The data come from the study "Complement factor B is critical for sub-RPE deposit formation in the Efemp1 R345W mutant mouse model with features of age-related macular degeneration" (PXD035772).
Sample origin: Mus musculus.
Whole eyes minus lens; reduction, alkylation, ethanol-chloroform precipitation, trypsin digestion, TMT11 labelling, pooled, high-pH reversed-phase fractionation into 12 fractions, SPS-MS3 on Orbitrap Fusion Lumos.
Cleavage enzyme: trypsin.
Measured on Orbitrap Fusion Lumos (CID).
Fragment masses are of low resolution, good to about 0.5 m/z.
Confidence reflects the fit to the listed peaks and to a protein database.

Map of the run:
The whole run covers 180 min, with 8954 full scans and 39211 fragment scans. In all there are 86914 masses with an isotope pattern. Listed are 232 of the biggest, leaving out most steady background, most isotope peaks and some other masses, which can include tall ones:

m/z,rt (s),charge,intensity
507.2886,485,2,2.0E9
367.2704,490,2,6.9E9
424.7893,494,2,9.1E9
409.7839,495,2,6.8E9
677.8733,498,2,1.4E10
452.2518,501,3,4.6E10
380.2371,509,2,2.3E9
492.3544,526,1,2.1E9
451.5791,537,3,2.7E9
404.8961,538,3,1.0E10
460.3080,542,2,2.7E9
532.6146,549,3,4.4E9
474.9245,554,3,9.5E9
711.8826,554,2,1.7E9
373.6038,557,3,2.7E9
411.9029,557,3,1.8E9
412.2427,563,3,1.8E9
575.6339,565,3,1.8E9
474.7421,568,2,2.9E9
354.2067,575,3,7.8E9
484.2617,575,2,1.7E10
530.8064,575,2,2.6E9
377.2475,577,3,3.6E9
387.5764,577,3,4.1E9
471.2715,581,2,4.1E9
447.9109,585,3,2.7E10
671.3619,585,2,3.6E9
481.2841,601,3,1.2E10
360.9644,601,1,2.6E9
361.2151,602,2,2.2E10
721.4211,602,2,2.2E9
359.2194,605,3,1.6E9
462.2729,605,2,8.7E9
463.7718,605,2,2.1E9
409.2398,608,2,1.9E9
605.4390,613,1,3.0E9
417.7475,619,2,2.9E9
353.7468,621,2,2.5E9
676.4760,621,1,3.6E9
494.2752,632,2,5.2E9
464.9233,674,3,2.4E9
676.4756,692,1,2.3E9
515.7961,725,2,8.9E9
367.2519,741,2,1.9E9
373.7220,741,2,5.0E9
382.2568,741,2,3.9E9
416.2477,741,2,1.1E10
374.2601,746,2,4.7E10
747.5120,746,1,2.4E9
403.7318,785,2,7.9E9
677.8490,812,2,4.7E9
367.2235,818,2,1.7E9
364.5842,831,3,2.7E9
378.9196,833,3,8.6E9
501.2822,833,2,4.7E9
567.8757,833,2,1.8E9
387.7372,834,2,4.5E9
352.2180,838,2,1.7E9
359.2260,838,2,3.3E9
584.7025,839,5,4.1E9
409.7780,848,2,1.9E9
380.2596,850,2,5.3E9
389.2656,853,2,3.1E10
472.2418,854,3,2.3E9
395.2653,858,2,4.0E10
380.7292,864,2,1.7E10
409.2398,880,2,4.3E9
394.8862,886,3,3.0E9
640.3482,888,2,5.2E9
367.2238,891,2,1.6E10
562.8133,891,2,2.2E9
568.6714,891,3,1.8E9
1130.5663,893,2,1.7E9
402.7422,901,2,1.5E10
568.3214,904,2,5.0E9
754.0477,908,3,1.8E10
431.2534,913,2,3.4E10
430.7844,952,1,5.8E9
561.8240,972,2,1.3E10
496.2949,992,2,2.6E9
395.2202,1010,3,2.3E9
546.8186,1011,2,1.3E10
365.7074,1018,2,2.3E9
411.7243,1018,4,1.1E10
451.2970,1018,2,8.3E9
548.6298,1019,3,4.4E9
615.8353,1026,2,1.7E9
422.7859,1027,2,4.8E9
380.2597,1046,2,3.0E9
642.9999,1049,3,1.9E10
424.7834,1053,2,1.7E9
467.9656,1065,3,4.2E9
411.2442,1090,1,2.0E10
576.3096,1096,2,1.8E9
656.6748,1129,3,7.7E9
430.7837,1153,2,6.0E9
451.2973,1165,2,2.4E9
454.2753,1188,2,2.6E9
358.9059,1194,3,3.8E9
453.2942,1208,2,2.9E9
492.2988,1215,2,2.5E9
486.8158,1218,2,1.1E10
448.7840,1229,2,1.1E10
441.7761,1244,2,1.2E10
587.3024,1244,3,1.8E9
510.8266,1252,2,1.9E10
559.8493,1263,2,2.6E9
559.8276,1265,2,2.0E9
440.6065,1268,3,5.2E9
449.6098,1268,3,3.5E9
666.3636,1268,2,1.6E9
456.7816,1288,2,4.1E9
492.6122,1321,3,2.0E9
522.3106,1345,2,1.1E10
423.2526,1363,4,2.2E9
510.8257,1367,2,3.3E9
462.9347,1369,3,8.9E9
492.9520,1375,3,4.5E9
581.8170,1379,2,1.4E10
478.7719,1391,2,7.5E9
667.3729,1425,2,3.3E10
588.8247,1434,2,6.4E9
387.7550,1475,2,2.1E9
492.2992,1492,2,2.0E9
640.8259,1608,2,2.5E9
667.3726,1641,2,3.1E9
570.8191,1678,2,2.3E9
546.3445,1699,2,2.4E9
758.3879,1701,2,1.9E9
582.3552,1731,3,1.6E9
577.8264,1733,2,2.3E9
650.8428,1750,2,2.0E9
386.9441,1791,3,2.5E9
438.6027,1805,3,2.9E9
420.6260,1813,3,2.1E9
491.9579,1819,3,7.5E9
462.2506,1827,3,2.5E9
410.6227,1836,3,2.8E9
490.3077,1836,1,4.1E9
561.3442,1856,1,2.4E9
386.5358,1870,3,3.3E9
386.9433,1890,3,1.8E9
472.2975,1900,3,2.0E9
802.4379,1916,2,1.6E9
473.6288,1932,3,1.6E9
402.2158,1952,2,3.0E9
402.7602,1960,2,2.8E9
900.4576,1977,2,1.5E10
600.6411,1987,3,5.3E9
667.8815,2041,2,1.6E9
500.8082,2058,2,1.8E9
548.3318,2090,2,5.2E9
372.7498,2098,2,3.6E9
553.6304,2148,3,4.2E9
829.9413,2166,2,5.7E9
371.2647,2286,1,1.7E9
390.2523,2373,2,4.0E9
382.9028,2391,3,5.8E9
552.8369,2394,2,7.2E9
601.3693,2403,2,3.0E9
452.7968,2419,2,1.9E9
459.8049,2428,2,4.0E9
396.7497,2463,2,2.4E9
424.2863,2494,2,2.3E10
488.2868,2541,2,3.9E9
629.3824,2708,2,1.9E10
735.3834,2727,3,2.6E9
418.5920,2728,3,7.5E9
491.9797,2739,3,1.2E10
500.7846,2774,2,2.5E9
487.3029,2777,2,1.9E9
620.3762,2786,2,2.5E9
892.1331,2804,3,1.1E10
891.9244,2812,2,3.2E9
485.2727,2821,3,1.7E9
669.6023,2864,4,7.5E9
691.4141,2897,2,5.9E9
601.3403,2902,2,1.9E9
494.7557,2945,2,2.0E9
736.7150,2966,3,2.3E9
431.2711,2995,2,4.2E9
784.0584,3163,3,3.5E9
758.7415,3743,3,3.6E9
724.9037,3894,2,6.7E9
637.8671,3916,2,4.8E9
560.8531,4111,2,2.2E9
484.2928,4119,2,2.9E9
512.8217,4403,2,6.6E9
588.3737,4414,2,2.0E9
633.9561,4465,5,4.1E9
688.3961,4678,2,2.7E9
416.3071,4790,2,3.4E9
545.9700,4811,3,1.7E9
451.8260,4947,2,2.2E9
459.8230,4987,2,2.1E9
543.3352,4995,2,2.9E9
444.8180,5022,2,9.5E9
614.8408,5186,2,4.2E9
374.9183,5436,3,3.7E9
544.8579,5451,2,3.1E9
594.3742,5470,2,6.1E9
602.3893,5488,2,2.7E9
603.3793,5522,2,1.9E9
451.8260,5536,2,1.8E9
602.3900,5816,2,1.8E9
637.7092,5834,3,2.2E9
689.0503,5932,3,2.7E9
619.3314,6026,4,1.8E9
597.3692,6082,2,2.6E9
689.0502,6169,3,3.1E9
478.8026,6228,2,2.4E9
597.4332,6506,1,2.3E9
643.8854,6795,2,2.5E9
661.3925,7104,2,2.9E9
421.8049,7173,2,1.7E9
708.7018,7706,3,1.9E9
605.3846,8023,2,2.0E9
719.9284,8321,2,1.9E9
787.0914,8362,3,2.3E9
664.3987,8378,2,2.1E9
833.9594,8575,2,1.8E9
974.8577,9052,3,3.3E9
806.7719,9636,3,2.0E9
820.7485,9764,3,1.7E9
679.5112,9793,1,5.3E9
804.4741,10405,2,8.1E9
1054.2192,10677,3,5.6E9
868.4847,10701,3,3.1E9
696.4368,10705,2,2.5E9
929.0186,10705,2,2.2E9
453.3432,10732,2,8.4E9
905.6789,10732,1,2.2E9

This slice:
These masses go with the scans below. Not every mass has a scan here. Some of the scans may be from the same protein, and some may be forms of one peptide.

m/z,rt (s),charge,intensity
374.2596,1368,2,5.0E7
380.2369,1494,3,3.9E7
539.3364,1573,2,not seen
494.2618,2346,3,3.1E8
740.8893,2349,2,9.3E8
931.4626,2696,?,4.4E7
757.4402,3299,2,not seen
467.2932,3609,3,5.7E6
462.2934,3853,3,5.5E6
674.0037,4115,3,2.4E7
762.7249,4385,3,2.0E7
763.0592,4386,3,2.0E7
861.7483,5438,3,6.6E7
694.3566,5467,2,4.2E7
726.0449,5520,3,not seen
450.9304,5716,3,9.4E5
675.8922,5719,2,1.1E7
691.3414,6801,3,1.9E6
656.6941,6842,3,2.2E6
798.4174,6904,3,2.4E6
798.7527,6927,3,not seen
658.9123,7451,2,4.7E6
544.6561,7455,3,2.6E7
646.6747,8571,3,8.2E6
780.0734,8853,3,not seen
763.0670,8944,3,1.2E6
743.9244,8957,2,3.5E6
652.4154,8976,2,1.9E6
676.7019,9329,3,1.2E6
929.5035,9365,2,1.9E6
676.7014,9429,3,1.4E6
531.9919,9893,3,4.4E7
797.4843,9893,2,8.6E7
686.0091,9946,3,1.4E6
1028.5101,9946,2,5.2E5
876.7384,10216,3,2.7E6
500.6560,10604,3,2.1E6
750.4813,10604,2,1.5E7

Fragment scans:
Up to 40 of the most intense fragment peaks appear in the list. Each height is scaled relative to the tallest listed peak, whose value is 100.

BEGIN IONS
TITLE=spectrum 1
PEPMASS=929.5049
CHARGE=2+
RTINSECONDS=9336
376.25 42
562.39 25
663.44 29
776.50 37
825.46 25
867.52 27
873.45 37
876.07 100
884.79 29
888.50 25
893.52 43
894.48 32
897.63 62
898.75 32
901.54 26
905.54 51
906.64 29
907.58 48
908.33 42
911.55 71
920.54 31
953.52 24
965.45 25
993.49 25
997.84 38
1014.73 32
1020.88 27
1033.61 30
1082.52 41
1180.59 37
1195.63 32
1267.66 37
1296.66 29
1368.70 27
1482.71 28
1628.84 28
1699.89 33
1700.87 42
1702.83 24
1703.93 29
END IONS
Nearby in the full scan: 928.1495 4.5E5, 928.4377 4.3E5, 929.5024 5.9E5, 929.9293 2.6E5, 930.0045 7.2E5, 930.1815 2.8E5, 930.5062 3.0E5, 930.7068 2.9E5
Identified fragments:
y1 +K[TMT6plex]	376.25
y3 +GE	562.39
y4 +T	663.44
y5 +L	776.50
y6 +E	905.54
y7 +Q	1033.61
y8 +F	1180.59
y9 +S	1267.66
y10 +T	1368.70
b5	825.46
b6 +Q	953.52
b7 +E	1082.52
b8 +L	1195.63
b9 +T	1296.66
b11 +GE	1482.71
y6-NH3	888.50
precursor-H2O++	920.54
y6 isotope	906.64
Plausible peptides: {"[TMT6plex]-PYTSFQELTGEK[TMT6plex]": "very strong"}
Source protein: Prostaglandin G/H synthase 1 (Ptgs1, P22437)

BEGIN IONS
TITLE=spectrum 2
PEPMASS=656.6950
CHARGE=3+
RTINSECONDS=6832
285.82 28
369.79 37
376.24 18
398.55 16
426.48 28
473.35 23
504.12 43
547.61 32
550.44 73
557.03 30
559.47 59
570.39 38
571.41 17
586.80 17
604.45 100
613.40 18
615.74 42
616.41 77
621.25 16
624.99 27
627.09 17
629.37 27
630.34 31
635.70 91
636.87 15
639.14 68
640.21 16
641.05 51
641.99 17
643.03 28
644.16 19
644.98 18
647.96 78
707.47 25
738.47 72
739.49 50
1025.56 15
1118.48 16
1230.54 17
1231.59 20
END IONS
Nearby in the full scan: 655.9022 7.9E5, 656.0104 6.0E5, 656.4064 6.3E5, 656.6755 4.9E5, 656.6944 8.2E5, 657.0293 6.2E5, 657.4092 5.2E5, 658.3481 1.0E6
Identified fragments:
y1 +K[TMT6plex]	376.24
y2 +P	473.35
y3 +P	570.39
y3++	285.82
y5 +PA	738.47
y5++	369.79
y6++ +L	426.48
y10++	647.96
b8++	559.47
b9 +L	1230.54
b9++	615.74
b8-H2O++	550.44
y3 isotope	571.41
Plausible peptides: {"[TMT6plex]-DAEEQDTVLPAPPK[TMT6plex]": "very strong"}
Source protein: Centriole, cilia and spindle-associated protein (Ccsap, Q8QZT2)

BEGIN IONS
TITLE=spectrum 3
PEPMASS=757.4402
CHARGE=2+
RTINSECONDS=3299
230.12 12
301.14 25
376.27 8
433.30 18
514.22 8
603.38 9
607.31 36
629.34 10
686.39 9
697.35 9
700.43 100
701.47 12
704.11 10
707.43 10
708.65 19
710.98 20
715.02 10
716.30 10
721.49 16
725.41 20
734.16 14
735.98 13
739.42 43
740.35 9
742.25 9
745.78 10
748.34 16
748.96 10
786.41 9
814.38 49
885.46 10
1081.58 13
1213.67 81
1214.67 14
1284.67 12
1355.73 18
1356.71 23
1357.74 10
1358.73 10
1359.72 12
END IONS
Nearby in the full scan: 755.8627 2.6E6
Identified fragments:
y1 +K[TMT6plex]	376.27
y2 +G	433.30
y4 +GL	603.38
y5 +P	700.43
y7 +GQ	885.46
y11	1213.67
y11++	607.31
b1 +[TMT6plex]-A	301.14
b5	629.34
b6 +G	686.39
b7 +Q	814.38
b10 +PGL	1081.58
a4	514.22
a7	786.41
precursor-H2O++	748.34
y5 isotope	701.47
y11 isotope	1214.67
Plausible peptides: {"[TMT6plex]-APSGSGQPGLGK[TMT6plex]": "very strong"}
Source protein: Centrosomal protein of 170 kDa protein B (Cep170b, Q80U49)

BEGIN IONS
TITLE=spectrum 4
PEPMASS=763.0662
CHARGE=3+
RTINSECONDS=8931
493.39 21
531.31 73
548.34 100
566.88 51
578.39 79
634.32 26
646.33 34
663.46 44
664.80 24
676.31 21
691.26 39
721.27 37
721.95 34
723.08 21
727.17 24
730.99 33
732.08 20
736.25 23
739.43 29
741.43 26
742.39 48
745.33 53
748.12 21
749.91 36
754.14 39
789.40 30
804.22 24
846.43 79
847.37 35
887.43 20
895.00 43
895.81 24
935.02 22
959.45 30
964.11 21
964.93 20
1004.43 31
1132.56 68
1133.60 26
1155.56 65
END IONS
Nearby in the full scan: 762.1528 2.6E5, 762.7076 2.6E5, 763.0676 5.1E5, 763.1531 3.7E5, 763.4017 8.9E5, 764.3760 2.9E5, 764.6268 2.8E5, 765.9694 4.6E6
Identified fragments:
y7	676.31
y8 +L	789.40
y9 +G	846.43
y10 +I	959.45
y12 +PV	1155.56
y12++	578.39
y16++	742.39
b4	691.26
b7 +ITV	1004.43
b9 +GA	1132.56
b11++ +PV	664.80
b12++ +I	721.27
b13++ +G	749.91
b6-H2O	887.43
y9 isotope	847.37
b9 isotope	1133.60
Plausible peptides: {"[TMT6plex]-M[Oxidation]DQAITVGAPVIGLNDSGGAR": "strong"}
Source protein: Propionyl-CoA carboxylase beta chain, mitochondrial (Pccb, Q99MN9)

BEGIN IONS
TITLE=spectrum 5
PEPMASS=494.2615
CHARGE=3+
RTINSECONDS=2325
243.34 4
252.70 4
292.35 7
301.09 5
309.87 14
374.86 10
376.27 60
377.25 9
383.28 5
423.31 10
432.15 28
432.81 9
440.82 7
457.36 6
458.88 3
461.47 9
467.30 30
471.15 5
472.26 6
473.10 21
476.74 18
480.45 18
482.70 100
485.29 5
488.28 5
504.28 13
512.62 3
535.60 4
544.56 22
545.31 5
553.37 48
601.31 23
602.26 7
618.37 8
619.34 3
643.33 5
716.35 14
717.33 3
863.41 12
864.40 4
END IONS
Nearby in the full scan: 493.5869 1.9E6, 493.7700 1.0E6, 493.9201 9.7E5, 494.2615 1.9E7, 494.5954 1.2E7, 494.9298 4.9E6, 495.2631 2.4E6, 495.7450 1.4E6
Identified fragments:
y1 +K[TMT6plex]	376.27
y2 +Q	504.28
y2++	252.70
y3 +N	618.37
y3++	309.87
y4++ +M[Oxidation]	383.28
y5++ +D	440.82
b2 +[TMT6plex]-EL	472.26
b3 +E	601.31
b4 +D	716.35
b5 +M[Oxidation]	863.41
b5++	432.15
b7++ +NQ	553.37
b5-H2O++	423.31
b6-H2O++	480.45
precursor-H2O+++	488.28
y1 isotope	377.25
b3 isotope	602.26
y3 isotope	619.34
b4 isotope	717.33
b5 isotope	864.40
Plausible peptides: {"[TMT6plex]-ELEDM[Oxidation]NQK[TMT6plex]": "very strong"}
Source protein: Troponin I, fast skeletal muscle (Tnni2, P13412)

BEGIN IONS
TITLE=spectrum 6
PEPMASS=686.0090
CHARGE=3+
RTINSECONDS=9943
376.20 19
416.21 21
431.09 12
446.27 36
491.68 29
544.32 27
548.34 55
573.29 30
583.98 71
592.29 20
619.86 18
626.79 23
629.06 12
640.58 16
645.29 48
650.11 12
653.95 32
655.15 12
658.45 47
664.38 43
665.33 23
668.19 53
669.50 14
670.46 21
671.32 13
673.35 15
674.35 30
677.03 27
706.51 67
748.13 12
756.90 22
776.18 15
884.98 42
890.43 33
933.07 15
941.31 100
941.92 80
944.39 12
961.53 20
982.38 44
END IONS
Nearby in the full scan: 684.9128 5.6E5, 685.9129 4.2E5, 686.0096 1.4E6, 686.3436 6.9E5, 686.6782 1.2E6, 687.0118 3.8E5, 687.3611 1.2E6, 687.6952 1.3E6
Identified fragments:
y3 +QIR	416.21
y4 +Q	544.32
y5 +T	645.29
y7 +NM	890.43
y8 +A	961.53
y10++ +AL	573.29
b7	982.38
b8++ +L	548.34
b9++ +A	583.98
b11++ +NM	706.51
b12++ +T	756.90
b14++ +QQ	884.98
b15++ +I	941.31
y8-NH3	944.39
Plausible peptides: {"[TMT6plex]-GTFTDC[Carbamidomethyl]ALANMTQQIR": "very strong"}
Source protein: Collagen alpha-2(VI) chain (Col6a2, Q02788)

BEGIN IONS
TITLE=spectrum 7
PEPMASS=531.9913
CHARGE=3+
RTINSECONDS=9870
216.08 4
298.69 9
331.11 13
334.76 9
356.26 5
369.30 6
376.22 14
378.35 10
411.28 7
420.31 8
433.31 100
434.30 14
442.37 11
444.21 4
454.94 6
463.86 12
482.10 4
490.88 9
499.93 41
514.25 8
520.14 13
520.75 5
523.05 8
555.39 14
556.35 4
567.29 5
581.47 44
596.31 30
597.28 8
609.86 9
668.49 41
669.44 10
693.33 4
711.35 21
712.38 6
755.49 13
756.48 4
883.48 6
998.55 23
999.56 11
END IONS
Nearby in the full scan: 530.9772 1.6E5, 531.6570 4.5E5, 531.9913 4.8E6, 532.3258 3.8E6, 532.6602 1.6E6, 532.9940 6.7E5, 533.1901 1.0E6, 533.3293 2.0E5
Identified fragments:
y1 +K[TMT6plex]	376.22
y2 +G	433.31
y3 +Y	596.31
y3++	298.69
y4 +D	711.35
y4++	356.26
y5++ +Q	420.31
y6++ +S	463.86
y7++ +L	520.14
b3 +[TMT6plex]-VLL	555.39
b4 +L	668.49
b4++	334.76
b5 +S	755.49
b5++	378.35
b6 +Q	883.48
b7 +D	998.55
b7++	499.93
b8++ +Y	581.47
b9++ +G	609.86
y4-H2O	693.33
y5-H2O++	411.28
y6-H2O++	454.94
b5-H2O++	369.30
b7-H2O++	490.88
b2 or b6++	442.37
y2 isotope	434.30
b3 isotope	556.35
y3 isotope	597.28
b4 isotope	669.44
y4 isotope	712.38
b5 isotope	756.48
b7 isotope	999.56
Plausible peptides: {"[TMT6plex]-VLLLSQDYGK[TMT6plex]": "very strong"}
Source protein: Spectrin beta chain, non-erythrocytic 1 (Sptbn1, Q62261)

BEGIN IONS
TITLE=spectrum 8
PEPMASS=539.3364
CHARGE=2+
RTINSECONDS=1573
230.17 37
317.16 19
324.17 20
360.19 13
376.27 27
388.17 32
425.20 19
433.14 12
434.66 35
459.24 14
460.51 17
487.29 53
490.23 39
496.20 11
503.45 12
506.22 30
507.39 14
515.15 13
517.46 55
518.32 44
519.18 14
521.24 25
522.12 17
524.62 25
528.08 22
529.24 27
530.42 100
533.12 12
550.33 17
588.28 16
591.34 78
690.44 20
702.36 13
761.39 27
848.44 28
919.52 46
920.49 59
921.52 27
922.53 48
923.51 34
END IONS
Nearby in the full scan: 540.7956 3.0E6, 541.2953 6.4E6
Identified fragments:
y1 +K[TMT6plex]	376.27
y2 +G	433.14
y3 +G	490.23
y4 +T	591.34
y5 +V	690.44
y6 +A	761.39
b1 +[TMT6plex]-S	317.16
b2 +A	388.17
b3 +V	487.29
b4 +T	588.28
b6 +GG	702.36
a2	360.19
a3	459.24
precursor-H2O++	530.42
Plausible peptides: {"[TMT6plex]-SAVTGGK[TMT6plex]": "very strong"}
Source protein: Zinc finger CCCH-type antiviral protein 1 (Zc3hav1, Q3UPF5)

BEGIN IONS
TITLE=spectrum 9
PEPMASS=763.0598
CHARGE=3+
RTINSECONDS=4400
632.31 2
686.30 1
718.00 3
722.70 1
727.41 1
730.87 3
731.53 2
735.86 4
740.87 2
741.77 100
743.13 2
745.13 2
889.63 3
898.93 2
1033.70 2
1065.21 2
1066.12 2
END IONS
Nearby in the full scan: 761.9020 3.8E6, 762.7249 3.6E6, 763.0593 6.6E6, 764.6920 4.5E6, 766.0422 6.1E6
Identified fragments: none
Plausible peptides: {"[TMT6plex]-NMGPRP[Oxidation]GAPSQGLFGQPSSR selected as M+1": "very weak", "[TMT6plex]-NM[Oxidation]GPRPGAPSQGLFGQPSSR selected as M+1": "very weak"}
The fragments leave the site open.
Source protein: Nuclear receptor coactivator 5 (Ncoa5, Q91W39), if the peptide is right

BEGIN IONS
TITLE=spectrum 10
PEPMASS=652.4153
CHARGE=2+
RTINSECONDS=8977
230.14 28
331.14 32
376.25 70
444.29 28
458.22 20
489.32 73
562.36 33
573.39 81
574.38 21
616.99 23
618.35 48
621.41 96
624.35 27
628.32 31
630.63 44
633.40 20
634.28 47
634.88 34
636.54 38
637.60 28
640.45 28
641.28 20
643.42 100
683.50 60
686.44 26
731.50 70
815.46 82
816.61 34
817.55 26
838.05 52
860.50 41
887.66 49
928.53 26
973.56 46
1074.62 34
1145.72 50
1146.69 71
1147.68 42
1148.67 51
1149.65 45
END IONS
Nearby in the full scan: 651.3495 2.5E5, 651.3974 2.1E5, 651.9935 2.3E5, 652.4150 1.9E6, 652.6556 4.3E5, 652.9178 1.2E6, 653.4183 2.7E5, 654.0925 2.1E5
Identified fragments:
y1 +K[TMT6plex]	376.25
y2 +L	489.32
y3 +E	618.35
y4 +L	731.50
y5 +E	860.50
y6 +L	973.56
b1 +[TMT6plex]-T	331.14
b2 +L	444.29
b3 +E	573.39
b4 +L	686.44
b5 +E	815.46
b6 +L	928.53
precursor-H2O++	643.42
b3 isotope	574.38
b5 isotope	816.61
Plausible peptides: {"[TMT6plex]-TLELELK[TMT6plex]": "very strong"}
Source protein: Centrosomal protein of 290 kDa (Cep290, Q6A078)

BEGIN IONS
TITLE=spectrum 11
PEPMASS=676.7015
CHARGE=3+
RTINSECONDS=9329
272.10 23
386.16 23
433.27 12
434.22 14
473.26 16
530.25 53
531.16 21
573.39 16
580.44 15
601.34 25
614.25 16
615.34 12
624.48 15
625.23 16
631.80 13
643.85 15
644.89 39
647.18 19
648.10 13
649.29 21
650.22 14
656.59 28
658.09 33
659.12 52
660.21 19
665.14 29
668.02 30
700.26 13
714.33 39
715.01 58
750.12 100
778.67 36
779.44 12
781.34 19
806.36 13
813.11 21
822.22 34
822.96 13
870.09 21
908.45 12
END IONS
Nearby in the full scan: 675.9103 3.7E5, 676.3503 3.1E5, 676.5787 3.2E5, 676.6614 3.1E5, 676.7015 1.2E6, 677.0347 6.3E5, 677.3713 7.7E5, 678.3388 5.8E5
Identified fragments:
y2 +PR	272.10
y3 +N	386.16
y4 +S	473.26
y5 +G	530.25
y6 +A	601.34
y7 +L	714.33
y14++	715.01
b11++	658.09
b13++ +LA	750.12
b14++ +G	778.67
b15++ +S	822.22
b15-H2O++	813.11
b16-H2O++	870.09
y5 isotope	531.16
Plausible peptides: {"[TMT6plex]-LVASTLQGADELAGSNPR": "strong"}
Source protein: Sialoadhesin (Siglec1, Q62230)

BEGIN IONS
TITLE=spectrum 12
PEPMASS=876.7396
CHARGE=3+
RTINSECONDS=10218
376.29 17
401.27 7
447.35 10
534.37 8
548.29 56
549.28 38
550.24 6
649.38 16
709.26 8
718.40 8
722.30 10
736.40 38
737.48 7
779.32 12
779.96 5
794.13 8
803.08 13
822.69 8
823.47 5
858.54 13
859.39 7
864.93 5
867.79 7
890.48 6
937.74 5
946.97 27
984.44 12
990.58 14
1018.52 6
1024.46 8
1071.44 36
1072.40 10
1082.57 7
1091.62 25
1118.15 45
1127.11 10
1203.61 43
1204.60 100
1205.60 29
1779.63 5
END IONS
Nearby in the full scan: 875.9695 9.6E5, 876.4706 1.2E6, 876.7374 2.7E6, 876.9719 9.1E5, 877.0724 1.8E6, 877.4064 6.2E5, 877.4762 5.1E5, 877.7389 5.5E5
Identified fragments:
y1 +K[TMT6plex]	376.29
y2 +A	447.35
y3 +S	534.37
y4 +D	649.38
y5 +S	736.40
y11++	779.32
y12++ +S	822.69
y15++ +EFD	1018.52
b6	984.44
b7 +S	1071.44
b12	1779.63
b12++	890.48
b13++ +I	946.97
b14++ +S	990.58
b16++ +DS	1091.62
b17++ +A	1127.11
y5-H2O	718.40
b16-H2O++	1082.57
b17-H2O++	1118.15
y5 isotope	737.48
b7 isotope	1072.40
Plausible peptides: {"[TMT6plex]-AEYEFDSPYW[Dioxidation]DDISDSAK[TMT6plex]": "moderate"}
Source protein: Calcium/calmodulin-dependent protein kinase type 1D (Camk1d, Q8BW96) (or a close relative), if the peptide is right

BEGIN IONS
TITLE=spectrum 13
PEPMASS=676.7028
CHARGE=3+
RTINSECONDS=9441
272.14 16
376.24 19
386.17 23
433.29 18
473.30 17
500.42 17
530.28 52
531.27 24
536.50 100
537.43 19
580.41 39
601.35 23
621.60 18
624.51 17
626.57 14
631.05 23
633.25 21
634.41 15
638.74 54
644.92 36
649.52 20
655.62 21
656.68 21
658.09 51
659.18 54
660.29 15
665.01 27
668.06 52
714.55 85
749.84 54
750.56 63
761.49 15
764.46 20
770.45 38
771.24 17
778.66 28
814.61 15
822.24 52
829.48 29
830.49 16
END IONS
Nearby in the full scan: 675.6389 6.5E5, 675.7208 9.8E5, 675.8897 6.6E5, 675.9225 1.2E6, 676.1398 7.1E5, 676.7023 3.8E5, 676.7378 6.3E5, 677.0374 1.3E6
The same precursor as scan 11, but 2 min later. Shared peaks include that scan's b13++, b14++, b15++, y2, y3, y4, y5 and y6.
Identified fragments:
y2 +PR	272.14
y3 +N	386.17
y4 +S	473.30
y5 +G	530.28
y6 +A	601.35
b6	814.61
b11++	658.09
b13++ +LA	749.84
b14++ +G	778.66
b15++ +S	822.24
y7 or b12++	714.55
y5 isotope	531.27
Plausible peptides: {"[TMT6plex]-LVASTLQGADELAGSNPR": "strong"}
Source protein: Sialoadhesin (Siglec1, Q62230)

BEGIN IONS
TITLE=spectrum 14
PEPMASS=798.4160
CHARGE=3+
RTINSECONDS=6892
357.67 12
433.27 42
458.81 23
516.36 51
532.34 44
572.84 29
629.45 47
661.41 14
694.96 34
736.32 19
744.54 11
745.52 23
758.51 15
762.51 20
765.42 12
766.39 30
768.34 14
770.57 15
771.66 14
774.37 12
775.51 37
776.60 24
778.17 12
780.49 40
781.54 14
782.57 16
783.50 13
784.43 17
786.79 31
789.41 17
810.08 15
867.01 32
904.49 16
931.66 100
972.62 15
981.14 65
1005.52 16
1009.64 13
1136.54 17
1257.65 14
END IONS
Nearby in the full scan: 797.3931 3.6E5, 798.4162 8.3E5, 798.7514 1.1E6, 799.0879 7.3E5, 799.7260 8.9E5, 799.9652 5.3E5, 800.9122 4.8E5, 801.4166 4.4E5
Identified fragments:
y2 +GK[TMT6plex]	433.27
y3 +V	532.34
y4 +E	661.41
y5 +N	775.51
y6 +E	904.49
y7 +T	1005.52
y8 +M	1136.54
b4++	357.67
b6++ +SD	458.81
b7++ +D	516.36
b8++ +L	572.84
b9 +I	1257.65
b9++	629.45
b10++ +M	694.96
b11++ +T	745.52
b12++ +E	810.08
b13++ +N	867.01
b14++ +E	931.66
b15++ +V	981.14
b16++ +G	1009.64
b5-NH3	784.43
b11-H2O++	736.32
y5 isotope	776.60
Plausible peptides: {"[TMT6plex]-RVNDSDDLIMTENEVGK[TMT6plex]": "very strong"}
Source protein: Death-inducer obliterator 1 (Dido1, Q8C9B9)

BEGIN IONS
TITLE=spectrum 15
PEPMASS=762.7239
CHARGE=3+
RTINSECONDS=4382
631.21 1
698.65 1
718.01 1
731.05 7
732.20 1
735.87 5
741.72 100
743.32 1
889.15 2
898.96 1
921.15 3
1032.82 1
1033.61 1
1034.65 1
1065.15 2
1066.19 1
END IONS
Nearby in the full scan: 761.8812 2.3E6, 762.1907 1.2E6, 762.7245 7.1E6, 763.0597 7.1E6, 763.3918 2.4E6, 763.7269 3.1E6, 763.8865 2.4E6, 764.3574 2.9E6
Identified fragments:
b16++	921.15
Plausible peptides: {"[TMT6plex]-NM[Oxidation]GPRPGAPSQGLFGQPSSR": "strong"}
Source protein: Nuclear receptor coactivator 5 (Ncoa5, Q91W39)

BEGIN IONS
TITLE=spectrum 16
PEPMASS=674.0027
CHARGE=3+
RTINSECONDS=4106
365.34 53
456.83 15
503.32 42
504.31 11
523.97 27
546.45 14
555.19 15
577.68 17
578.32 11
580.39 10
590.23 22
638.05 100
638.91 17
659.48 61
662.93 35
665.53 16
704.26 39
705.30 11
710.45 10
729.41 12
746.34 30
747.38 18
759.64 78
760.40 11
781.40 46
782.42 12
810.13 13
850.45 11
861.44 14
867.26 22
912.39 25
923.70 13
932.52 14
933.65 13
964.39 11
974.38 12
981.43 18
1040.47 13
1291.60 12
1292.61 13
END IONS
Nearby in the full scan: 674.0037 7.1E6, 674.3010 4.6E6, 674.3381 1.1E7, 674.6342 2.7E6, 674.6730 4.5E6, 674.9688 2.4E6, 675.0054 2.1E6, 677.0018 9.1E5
Identified fragments:
y4	503.32
y6 +QD	746.34
y7 +D	861.44
y8 +I	974.38
y11 +STE	1291.60
y12++ +D	704.26
b4	729.41
b4++	365.34
b7++ +STE	523.97
b8++ +I	580.39
b9++ +D	638.05
b11++ +QD	759.64
b12++ +T	810.13
b14++ +IN	923.70
y4 isotope	504.31
y6 isotope	747.38
Plausible peptides: {"[TMT6plex]-MRPDSTEIDQDTINR": "very strong"}
Source protein: Collagen alpha-2(VI) chain (Col6a2, Q02788)

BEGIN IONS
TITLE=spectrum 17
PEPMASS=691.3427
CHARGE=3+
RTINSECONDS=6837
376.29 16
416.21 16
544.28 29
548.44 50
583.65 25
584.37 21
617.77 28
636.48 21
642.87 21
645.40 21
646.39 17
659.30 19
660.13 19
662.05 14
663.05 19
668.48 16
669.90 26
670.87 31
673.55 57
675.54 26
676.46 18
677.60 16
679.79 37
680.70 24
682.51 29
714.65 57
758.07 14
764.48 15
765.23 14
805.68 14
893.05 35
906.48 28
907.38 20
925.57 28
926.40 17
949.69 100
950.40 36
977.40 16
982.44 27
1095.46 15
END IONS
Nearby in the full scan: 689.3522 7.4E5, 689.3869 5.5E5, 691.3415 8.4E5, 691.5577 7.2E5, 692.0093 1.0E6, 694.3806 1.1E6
Relative to scan 6, the neutral mass is about 16.00 Da heavier. The peaks in common include scan 6's b7, b8++, y3, y4 and y5. Shifted by that mass, divided by the ion's charge: scan 6's b11++ to 714.65, b14++ to 893.05, b15++ to 949.69, y7 to 906.48, y8 to 977.40.
Identified fragments:
y3 +QIR	416.21
y4 +Q	544.28
y5 +T	645.40
y7 +NM[Oxidation]	906.48
y8 +A	977.40
b4	636.48
b7 +DC[Carbamidomethyl]A	982.44
b8 +L	1095.46
b8++	548.44
b11++ +ANM[Oxidation]	714.65
b14++ +TQQ	893.05
b15++ +I	949.69
y7 isotope	907.38
Plausible peptides: {"[TMT6plex]-GTFTDC[Carbamidomethyl]ALANM[Oxidation]TQQIR": "strong"}
Source protein: Collagen alpha-2(VI) chain (Col6a2, Q02788)

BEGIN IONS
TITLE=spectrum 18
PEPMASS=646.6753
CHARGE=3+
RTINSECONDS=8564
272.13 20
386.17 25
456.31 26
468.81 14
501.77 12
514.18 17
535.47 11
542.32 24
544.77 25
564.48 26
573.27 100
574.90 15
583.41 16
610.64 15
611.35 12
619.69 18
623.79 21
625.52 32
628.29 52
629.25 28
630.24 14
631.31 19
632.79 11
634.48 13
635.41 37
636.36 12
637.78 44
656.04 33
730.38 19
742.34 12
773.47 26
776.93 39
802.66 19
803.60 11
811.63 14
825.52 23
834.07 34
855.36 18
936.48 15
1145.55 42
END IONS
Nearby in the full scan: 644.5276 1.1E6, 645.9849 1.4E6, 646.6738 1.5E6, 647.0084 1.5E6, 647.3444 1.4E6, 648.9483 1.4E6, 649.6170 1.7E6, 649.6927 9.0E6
Identified fragments:
y2 +PR	272.13
y3 +N	386.17
y4 +Q	514.18
y5 +N	628.29
y7 +NL	855.36
y8++ +M[Oxidation]	501.77
y9++ +Y	583.41
y12++ +PGY	742.34
b2 +[TMT6plex]-LL	456.31
b5 +PGY	773.47
b6 +Y	936.48
b7++ +M[Oxidation]	542.32
b9++ +NL	656.04
b11++ +NQ	776.93
b12++ +N	834.07
y5-NH3	611.35
y5 isotope	629.25
Plausible peptides: {"[TMT6plex]-LLPGYYM[Oxidation]NLNQNPR": "very strong"}
Source protein: Phosphatidylinositol 4-phosphate 5-kinase type-1 alpha (Pip5k1a, P70182) (or a close relative)

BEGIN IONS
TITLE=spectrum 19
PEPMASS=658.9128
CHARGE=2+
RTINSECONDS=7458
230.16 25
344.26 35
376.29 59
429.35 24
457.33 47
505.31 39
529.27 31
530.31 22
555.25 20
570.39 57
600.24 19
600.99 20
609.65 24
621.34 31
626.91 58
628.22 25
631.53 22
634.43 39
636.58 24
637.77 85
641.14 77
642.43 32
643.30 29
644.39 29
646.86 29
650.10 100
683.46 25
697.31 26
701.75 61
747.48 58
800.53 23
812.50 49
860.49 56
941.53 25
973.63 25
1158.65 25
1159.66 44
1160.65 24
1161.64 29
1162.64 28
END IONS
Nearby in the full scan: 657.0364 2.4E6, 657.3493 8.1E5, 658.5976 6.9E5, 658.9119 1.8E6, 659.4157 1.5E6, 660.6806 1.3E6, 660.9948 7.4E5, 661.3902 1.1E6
Identified fragments:
y1 +K[TMT6plex]	376.29
y2 +E	505.31
y3 +E	634.43
y4 +L	747.48
y5 +L	860.49
y6 +I	973.63
b1 +[TMT6plex]-N	344.26
b2 +I	457.33
b3 +L	570.39
b4 +L	683.46
b5 +E	812.50
b6 +E	941.53
a2	429.35
precursor-H2O++	650.10
Plausible peptides: {"[TMT6plex]-NILLEEK[TMT6plex]": "strong", "[TMT6plex]-NLLLEEK[TMT6plex]": "very weak"}
Mass alone cannot separate the I and L versions.
Source protein: Centrosomal protein of 290 kDa (Cep290, Q6A078) (or a close relative)

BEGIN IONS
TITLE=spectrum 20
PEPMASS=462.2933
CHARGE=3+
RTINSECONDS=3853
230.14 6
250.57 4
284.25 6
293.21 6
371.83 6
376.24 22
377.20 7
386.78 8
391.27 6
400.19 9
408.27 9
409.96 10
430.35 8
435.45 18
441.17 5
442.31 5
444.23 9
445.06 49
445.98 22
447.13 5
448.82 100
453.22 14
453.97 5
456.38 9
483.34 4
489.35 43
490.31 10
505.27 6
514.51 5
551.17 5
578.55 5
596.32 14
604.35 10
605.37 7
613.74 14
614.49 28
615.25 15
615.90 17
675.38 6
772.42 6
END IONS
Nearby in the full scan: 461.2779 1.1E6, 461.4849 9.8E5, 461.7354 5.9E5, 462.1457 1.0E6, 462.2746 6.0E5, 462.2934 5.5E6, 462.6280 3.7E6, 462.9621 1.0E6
Identified fragments:
y1 +K[TMT6plex]	376.24
y2 +I	489.35
y3 +D	604.35
y4 +A	675.38
y5 +P	772.42
y5++	386.78
b5++	391.27
b6++ +D	448.82
b7++ +I	505.27
b2-NH3	483.34
b3-NH3	596.32
precursor-H2O+++	456.38
y1 isotope	377.20
y2 isotope	490.31
Plausible peptides: {"[TMT6plex]-RNLPADIK[TMT6plex]": "very strong"}
Source protein: Pre-mRNA-splicing factor 18 (Prpf18, Q8BM39)

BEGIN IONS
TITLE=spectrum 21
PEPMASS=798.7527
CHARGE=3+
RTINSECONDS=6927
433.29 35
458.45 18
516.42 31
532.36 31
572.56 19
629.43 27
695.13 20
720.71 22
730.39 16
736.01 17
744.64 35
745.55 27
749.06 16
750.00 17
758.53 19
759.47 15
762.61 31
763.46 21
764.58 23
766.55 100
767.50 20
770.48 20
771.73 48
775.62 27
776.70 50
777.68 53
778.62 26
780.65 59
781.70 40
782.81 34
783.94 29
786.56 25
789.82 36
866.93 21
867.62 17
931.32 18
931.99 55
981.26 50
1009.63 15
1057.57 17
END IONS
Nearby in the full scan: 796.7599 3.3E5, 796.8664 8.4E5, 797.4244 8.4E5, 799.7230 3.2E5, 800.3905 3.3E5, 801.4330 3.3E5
Identified fragments:
y2 +GK[TMT6plex]	433.29
y3 +V	532.36
y5 +NE	775.62
b7++	516.42
b9++ +LI	629.43
b10++ +M	695.13
b13++ +TEN	866.93
b14++ +E	931.32
b15++ +V	981.26
b16++ +G	1009.63
Plausible peptides: {"[TMT6plex]-RVNDSDDLIMTENEVGK[TMT6plex] selected as M+1": "very strong"}
Source protein: Death-inducer obliterator 1 (Dido1, Q8C9B9)

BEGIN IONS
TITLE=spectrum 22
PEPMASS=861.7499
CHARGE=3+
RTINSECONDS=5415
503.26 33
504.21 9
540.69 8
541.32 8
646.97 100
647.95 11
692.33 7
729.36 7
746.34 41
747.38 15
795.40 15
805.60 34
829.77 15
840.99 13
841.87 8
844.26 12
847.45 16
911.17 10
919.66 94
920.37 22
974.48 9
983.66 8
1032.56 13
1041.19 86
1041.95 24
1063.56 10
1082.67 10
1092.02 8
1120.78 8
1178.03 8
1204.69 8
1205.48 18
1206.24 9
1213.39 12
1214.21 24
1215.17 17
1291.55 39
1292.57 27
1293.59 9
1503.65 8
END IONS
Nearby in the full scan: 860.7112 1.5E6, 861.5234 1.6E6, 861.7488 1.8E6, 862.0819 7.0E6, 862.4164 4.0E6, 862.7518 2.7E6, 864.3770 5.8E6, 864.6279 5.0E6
Against scan 16, this peptide measures about 563.24 Da heavier. The peaks in common include scan 16's y4, y6, y8 and y11. Shifted by that mass, divided by the ion's charge: scan 16's b7++ to 805.60 (b12++ here), b9++ to 919.66 (b14++ here), b11++ to 1041.19 (b16++ here), b14++ to 1205.48 (b19++ here).
Identified fragments:
y4	503.26
y6 +QD	746.34
y8 +ID	974.48
y10 +TE	1204.69
y11 +S	1291.55
y13 +PD	1503.65
y19++	1120.78
b4	692.33
b7++ +TMR	540.69
b12++	805.60
b14++ +ID	919.66
b15++ +Q	983.66
b16++ +D	1041.19
b19++ +TIN	1205.48
y6-NH3	729.36
y7-NH3	844.26
b17-H2O++	1082.67
y18++ or b7-NH3	1063.56
y4 isotope	504.21
y6 isotope	747.38
Plausible peptides: {"[TMT6plex]-NNYATMRPDSTEIDQDTINR": "very strong"}
Source protein: Collagen alpha-2(VI) chain (Col6a2, Q02788)

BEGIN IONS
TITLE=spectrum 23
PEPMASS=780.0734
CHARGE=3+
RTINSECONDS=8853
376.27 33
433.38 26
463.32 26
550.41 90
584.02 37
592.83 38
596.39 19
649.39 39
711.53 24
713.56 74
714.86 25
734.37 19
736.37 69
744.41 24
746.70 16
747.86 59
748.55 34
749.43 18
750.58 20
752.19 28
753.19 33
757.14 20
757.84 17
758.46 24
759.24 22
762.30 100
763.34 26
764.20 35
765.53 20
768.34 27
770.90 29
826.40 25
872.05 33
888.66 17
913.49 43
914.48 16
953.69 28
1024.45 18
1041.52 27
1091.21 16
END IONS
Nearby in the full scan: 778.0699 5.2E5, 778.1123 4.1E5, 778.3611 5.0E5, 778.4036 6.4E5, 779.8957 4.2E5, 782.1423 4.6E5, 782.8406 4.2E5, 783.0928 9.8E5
Identified fragments:
y1 +K[TMT6plex]	376.27
y2 +G	433.38
y3 +Y	596.39
y4 +D	711.53
y5 +D	826.40
y6 +S	913.49
y7 +Q	1041.52
b8++	592.83
b9++ +I	649.39
b10++ +Q	713.56
b11++ +S	757.14
b13++ +DD	872.05
b14++ +Y	953.69
y7-NH3	1024.45
b8-H2O++	584.02
y6 isotope	914.48
Plausible peptides: {"[TMT6plex]-W[Trp->Kynurenin]LHGLESQIQSDDYGK[TMT6plex]": "moderate"}
Source protein: Spectrin beta chain, non-erythrocytic 1 (Sptbn1, Q62261), if the peptide is right

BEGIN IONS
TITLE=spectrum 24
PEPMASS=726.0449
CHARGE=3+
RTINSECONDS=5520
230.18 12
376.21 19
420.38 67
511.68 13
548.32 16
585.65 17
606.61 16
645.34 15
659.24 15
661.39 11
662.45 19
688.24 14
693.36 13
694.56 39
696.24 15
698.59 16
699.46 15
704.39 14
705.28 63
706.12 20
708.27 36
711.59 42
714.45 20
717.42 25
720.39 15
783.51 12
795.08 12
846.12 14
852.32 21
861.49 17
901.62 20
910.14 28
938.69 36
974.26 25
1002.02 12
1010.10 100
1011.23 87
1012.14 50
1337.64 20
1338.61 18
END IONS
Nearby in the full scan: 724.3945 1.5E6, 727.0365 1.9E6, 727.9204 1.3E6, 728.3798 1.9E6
Identified fragments:
y1 +K[TMT6plex]	376.21
y4++ +C[Carbamidomethyl]FR	420.38
y8++	606.61
y12++	846.12
y13++ +Q	910.14
y14++ +G	938.69
b5	688.24
b8++ +YNG	511.68
b11 +VTD	1337.64
y3-H2O	661.39
y3-NH3	662.45
precursor-H2O+++	720.39
b11 isotope	1338.61
Plausible peptides: {"[TMT6plex]-AGQTTYNGVTDC[Carbamidomethyl]FRK[TMT6plex]": "very strong"}
Source protein: Electrogenic aspartate/glutamate antiporter SLC25A13, mitochondrial (Slc25a13, Q9QXX4)

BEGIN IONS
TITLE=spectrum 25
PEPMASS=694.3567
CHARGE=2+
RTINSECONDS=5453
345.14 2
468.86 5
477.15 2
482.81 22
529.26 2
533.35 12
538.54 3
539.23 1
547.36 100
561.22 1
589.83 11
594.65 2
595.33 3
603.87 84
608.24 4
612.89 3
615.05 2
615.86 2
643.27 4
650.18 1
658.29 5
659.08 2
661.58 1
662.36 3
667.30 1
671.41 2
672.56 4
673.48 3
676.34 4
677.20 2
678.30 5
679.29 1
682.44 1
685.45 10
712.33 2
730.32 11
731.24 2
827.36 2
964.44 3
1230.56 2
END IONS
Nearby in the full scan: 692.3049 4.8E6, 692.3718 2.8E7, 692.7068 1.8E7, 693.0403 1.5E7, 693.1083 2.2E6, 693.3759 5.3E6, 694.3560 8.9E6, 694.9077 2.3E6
Identified fragments:
y4	561.22
y5 +P	658.29
b4	643.27
b5 +S	730.32
b6 +P	827.36
b7 +H	964.44
b7++	482.81
b8++ +E	547.36
b9++ +L	603.87
b5-H2O	712.33
precursor-H2O++	685.45
b5 isotope	731.24
Plausible peptides: {"[TMT6plex]-DIANSPHELY": "very strong"}
Source protein: Collagen alpha-2(VI) chain (Col6a2, Q02788)

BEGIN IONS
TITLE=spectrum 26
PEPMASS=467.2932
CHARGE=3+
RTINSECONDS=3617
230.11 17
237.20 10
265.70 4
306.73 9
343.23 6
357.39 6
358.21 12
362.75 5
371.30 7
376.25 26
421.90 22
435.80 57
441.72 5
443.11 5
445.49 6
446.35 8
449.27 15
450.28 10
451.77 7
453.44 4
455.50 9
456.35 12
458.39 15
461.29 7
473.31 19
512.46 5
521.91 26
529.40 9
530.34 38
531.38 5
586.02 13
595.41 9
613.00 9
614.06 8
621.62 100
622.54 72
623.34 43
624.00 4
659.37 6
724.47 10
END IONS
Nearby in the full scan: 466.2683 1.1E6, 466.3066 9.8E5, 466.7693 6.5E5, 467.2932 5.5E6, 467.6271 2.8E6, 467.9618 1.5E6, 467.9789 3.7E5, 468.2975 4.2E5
Identified fragments:
y1 +K[TMT6plex]	376.25
y2 +P	473.31
y2++	237.20
y3 +G	530.34
y3++	265.70
y4 +E	659.37
y7++ +LRE	529.40
b1 +[TMT6plex]-I	343.23
b2 +L	456.35
b3++ +R	306.73
b4++ +E	371.30
b5++ +E	435.80
y1-H2O	358.21
b3-NH3	595.41
b6-H2O++ or y2-H2O	455.50
y3 isotope	531.38
Plausible peptides: {"[TMT6plex]-ILREEGPK[TMT6plex]": "very strong"}
Source protein: Electrogenic aspartate/glutamate antiporter SLC25A13, mitochondrial (Slc25a13, Q9QXX4)

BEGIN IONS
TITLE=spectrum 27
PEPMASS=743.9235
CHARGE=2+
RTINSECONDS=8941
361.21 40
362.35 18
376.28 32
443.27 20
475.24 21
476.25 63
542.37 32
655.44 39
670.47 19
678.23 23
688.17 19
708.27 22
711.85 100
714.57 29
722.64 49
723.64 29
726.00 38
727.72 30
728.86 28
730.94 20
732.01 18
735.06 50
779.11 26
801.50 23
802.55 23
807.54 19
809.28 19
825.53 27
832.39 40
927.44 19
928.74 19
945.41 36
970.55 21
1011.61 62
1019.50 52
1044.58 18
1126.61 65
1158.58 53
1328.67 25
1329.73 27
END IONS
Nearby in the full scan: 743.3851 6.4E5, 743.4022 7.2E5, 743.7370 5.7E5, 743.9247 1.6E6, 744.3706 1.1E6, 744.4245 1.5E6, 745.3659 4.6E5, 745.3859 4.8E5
Identified fragments:
y3 +SVR	361.21
y4 +D	476.25
y8	832.39
y9 +I	945.41
y10 +V	1044.58
y11 +N	1158.58
b2 +[TMT6plex]-VN	443.27
b3 +V	542.37
b4 +I	655.44
b6 +GL	825.53
b8 +AD	1011.61
b9 +D	1126.61
y9-H2O	927.44
b6-H2O	807.54
precursor-H2O++	735.06
Plausible peptides: {"[TMT6plex]-VNVIGLADDSVR": "very strong"}
Source protein: Prolyl endopeptidase-like (Prepl, Q8C167)

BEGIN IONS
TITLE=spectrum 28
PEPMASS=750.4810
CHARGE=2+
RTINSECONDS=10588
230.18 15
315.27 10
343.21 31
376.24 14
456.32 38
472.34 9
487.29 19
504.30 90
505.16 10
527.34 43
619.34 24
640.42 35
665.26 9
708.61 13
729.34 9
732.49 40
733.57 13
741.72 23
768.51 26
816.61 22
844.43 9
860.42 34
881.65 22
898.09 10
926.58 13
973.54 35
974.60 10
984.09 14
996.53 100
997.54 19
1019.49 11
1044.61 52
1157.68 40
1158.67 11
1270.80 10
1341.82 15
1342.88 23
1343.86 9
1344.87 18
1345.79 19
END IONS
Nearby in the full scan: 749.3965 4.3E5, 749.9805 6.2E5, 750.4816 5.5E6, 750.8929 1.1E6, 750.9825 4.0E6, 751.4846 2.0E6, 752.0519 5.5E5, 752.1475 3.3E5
Identified fragments:
y1 +K[TMT6plex]	376.24
y2 +Q	504.30
y3 +D	619.34
y4 +L	732.49
y5 +Q	860.42
y6 +L	973.54
y7 +A	1044.61
y8 +L	1157.68
b1 +[TMT6plex]-L	343.21
b2 +L	456.32
b3 +A	527.34
b4 +L	640.42
b5 +Q	768.51
b6 +L	881.65
b7 +D	996.53
a1	315.27
y2-NH3 or y6++	487.29
precursor-H2O++	741.72
y2 isotope	505.16
y4 isotope	733.57
y6 isotope	974.60
b7 isotope	997.54
y8 isotope	1158.67
Plausible peptides: {"[TMT6plex]-LLALQLDQK[TMT6plex]": "very strong"}
Source protein: Retinol dehydrogenase 5 (Rdh5, O55240)

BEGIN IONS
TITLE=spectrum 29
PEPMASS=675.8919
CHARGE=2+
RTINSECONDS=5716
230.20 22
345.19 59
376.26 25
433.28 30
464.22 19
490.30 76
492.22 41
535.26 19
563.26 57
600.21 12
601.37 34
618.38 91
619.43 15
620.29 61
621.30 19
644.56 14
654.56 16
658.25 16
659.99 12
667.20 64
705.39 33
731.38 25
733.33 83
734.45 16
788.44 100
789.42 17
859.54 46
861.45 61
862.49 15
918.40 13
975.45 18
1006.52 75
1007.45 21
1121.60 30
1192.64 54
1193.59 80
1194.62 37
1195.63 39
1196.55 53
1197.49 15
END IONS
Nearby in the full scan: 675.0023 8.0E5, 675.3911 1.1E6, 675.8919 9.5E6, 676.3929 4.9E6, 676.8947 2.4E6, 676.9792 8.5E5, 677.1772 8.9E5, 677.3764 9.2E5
Identified fragments:
y1 +K[TMT6plex]	376.26
y2 +G	433.28
y3 +G	490.30
y4 +Q	618.38
y5 +I	731.38
y6 +G	788.44
y7 +A	859.54
y8 +F	1006.52
b1 +[TMT6plex]-D	345.19
b2 +F	492.22
b3 +A	563.26
b4 +G	620.29
b5 +I	733.33
b6 +Q	861.45
b7 +G	918.40
b8 +G	975.45
a2	464.22
a3	535.26
precursor-H2O++	667.20
y4 isotope	619.43
b4 isotope	621.30
b5 isotope	734.45
y6 isotope	789.42
b6 isotope	862.49
y8 isotope	1007.45
Plausible peptides: {"[TMT6plex]-DFAGIQGGK[TMT6plex]": "very strong"}
Source protein: Specifically androgen-regulated gene protein (Sarg, Q8BI29)

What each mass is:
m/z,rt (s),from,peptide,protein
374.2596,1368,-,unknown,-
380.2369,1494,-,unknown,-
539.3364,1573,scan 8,[TMT6plex]-SAVTGGK[TMT6plex],Zc3hav1
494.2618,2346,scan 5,[TMT6plex]-ELEDM[Oxidation]NQK[TMT6plex],Tnni2
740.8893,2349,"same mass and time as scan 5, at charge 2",[TMT6plex]-ELEDM[Oxidation]NQK[TMT6plex],Tnni2
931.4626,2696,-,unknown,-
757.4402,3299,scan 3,[TMT6plex]-APSGSGQPGLGK[TMT6plex],Cep170b
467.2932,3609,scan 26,[TMT6plex]-ILREEGPK[TMT6plex],Slc25a13
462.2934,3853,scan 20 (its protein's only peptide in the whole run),[TMT6plex]-RNLPADIK[TMT6plex],Prpf18 (rests on one peptide)
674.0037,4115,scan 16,[TMT6plex]-MRPDSTEIDQDTINR,Col6a2
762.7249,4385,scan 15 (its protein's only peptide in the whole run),[TMT6plex]-NM[Oxidation]GPRPGAPSQGLFGQPSSR,Ncoa5 (rests on one peptide)
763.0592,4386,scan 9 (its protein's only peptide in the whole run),[TMT6plex]-NMGPRP[Oxidation]GAPSQGLFGQPSSR selected as M+1 (only a guess),"Ncoa5, if the peptide is right (rests on one peptide)"
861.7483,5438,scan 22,[TMT6plex]-NNYATMRPDSTEIDQDTINR,Col6a2
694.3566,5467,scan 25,[TMT6plex]-DIANSPHELY,Col6a2
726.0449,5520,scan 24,[TMT6plex]-AGQTTYNGVTDC[Carbamidomethyl]FRK[TMT6plex],Slc25a13
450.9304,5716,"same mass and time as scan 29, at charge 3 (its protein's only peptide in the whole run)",[TMT6plex]-DFAGIQGGK[TMT6plex],Sarg (rests on one peptide)
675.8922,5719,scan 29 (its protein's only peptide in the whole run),[TMT6plex]-DFAGIQGGK[TMT6plex],Sarg (rests on one peptide)
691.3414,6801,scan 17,[TMT6plex]-GTFTDC[Carbamidomethyl]ALANM[Oxidation]TQQIR,Col6a2
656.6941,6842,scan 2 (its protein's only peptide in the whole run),[TMT6plex]-DAEEQDTVLPAPPK[TMT6plex],Ccsap (rests on one peptide)
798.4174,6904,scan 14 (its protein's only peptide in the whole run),[TMT6plex]-RVNDSDDLIMTENEVGK[TMT6plex],Dido1 (rests on one peptide)
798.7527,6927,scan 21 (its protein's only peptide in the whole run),[TMT6plex]-RVNDSDDLIMTENEVGK[TMT6plex] selected as M+1,Dido1 (rests on one peptide)
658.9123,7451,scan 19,[TMT6plex]-NILLEEK[TMT6plex],Cep290 (or a close relative)
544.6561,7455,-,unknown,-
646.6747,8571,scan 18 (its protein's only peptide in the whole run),[TMT6plex]-LLPGYYM[Oxidation]NLNQNPR,Pip5k1a (or a close relative) (rests on one peptide)
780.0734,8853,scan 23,[TMT6plex]-W[Trp->Kynurenin]LHGLESQIQSDDYGK[TMT6plex] (uncertain),"Sptbn1, if the peptide is right"
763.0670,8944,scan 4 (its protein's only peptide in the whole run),[TMT6plex]-M[Oxidation]DQAITVGAPVIGLNDSGGAR,Pccb (rests on one peptide)
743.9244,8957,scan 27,[TMT6plex]-VNVIGLADDSVR,Prepl
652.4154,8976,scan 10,[TMT6plex]-TLELELK[TMT6plex],Cep290
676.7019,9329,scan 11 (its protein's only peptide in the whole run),[TMT6plex]-LVASTLQGADELAGSNPR,Siglec1 (rests on one peptide)
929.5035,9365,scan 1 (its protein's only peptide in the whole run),[TMT6plex]-PYTSFQELTGEK[TMT6plex],Ptgs1 (rests on one peptide)
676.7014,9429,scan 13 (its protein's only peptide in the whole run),[TMT6plex]-LVASTLQGADELAGSNPR,Siglec1 (rests on one peptide)
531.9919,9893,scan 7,[TMT6plex]-VLLLSQDYGK[TMT6plex],Sptbn1
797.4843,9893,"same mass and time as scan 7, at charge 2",[TMT6plex]-VLLLSQDYGK[TMT6plex],Sptbn1
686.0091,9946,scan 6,[TMT6plex]-GTFTDC[Carbamidomethyl]ALANMTQQIR,Col6a2
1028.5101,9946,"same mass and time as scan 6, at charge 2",[TMT6plex]-GTFTDC[Carbamidomethyl]ALANMTQQIR,Col6a2
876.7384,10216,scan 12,[TMT6plex]-AEYEFDSPYW[Dioxidation]DDISDSAK[TMT6plex] (uncertain),"Camk1d (or a close relative), if the peptide is right"
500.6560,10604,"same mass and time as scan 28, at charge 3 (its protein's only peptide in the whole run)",[TMT6plex]-LLALQLDQK[TMT6plex],Rdh5 (rests on one peptide)
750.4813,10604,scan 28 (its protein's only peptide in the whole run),[TMT6plex]-LLALQLDQK[TMT6plex],Rdh5 (rests on one peptide)

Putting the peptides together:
- Scans 6, 16, 17, 22 and 25: 4 peptides of Collagen alpha-2(VI) chain (Col6a2, Q02788). These scans cover residues 146-161, 218-227 and 229-248 of its 1034 residues.
- Scans 10 and 19: 2 peptides of Centrosomal protein of 290 kDa (Cep290, Q6A078). These scans cover residues 1312-1318 and 2432-2438 of its 2472 residues. 1 of the peptides could also come from a close relative.
- Scans 24 and 26: 2 peptides of Electrogenic aspartate/glutamate antiporter SLC25A13, mitochondrial (Slc25a13, Q9QXX4). These scans cover residues 555-577 of its 676 residues.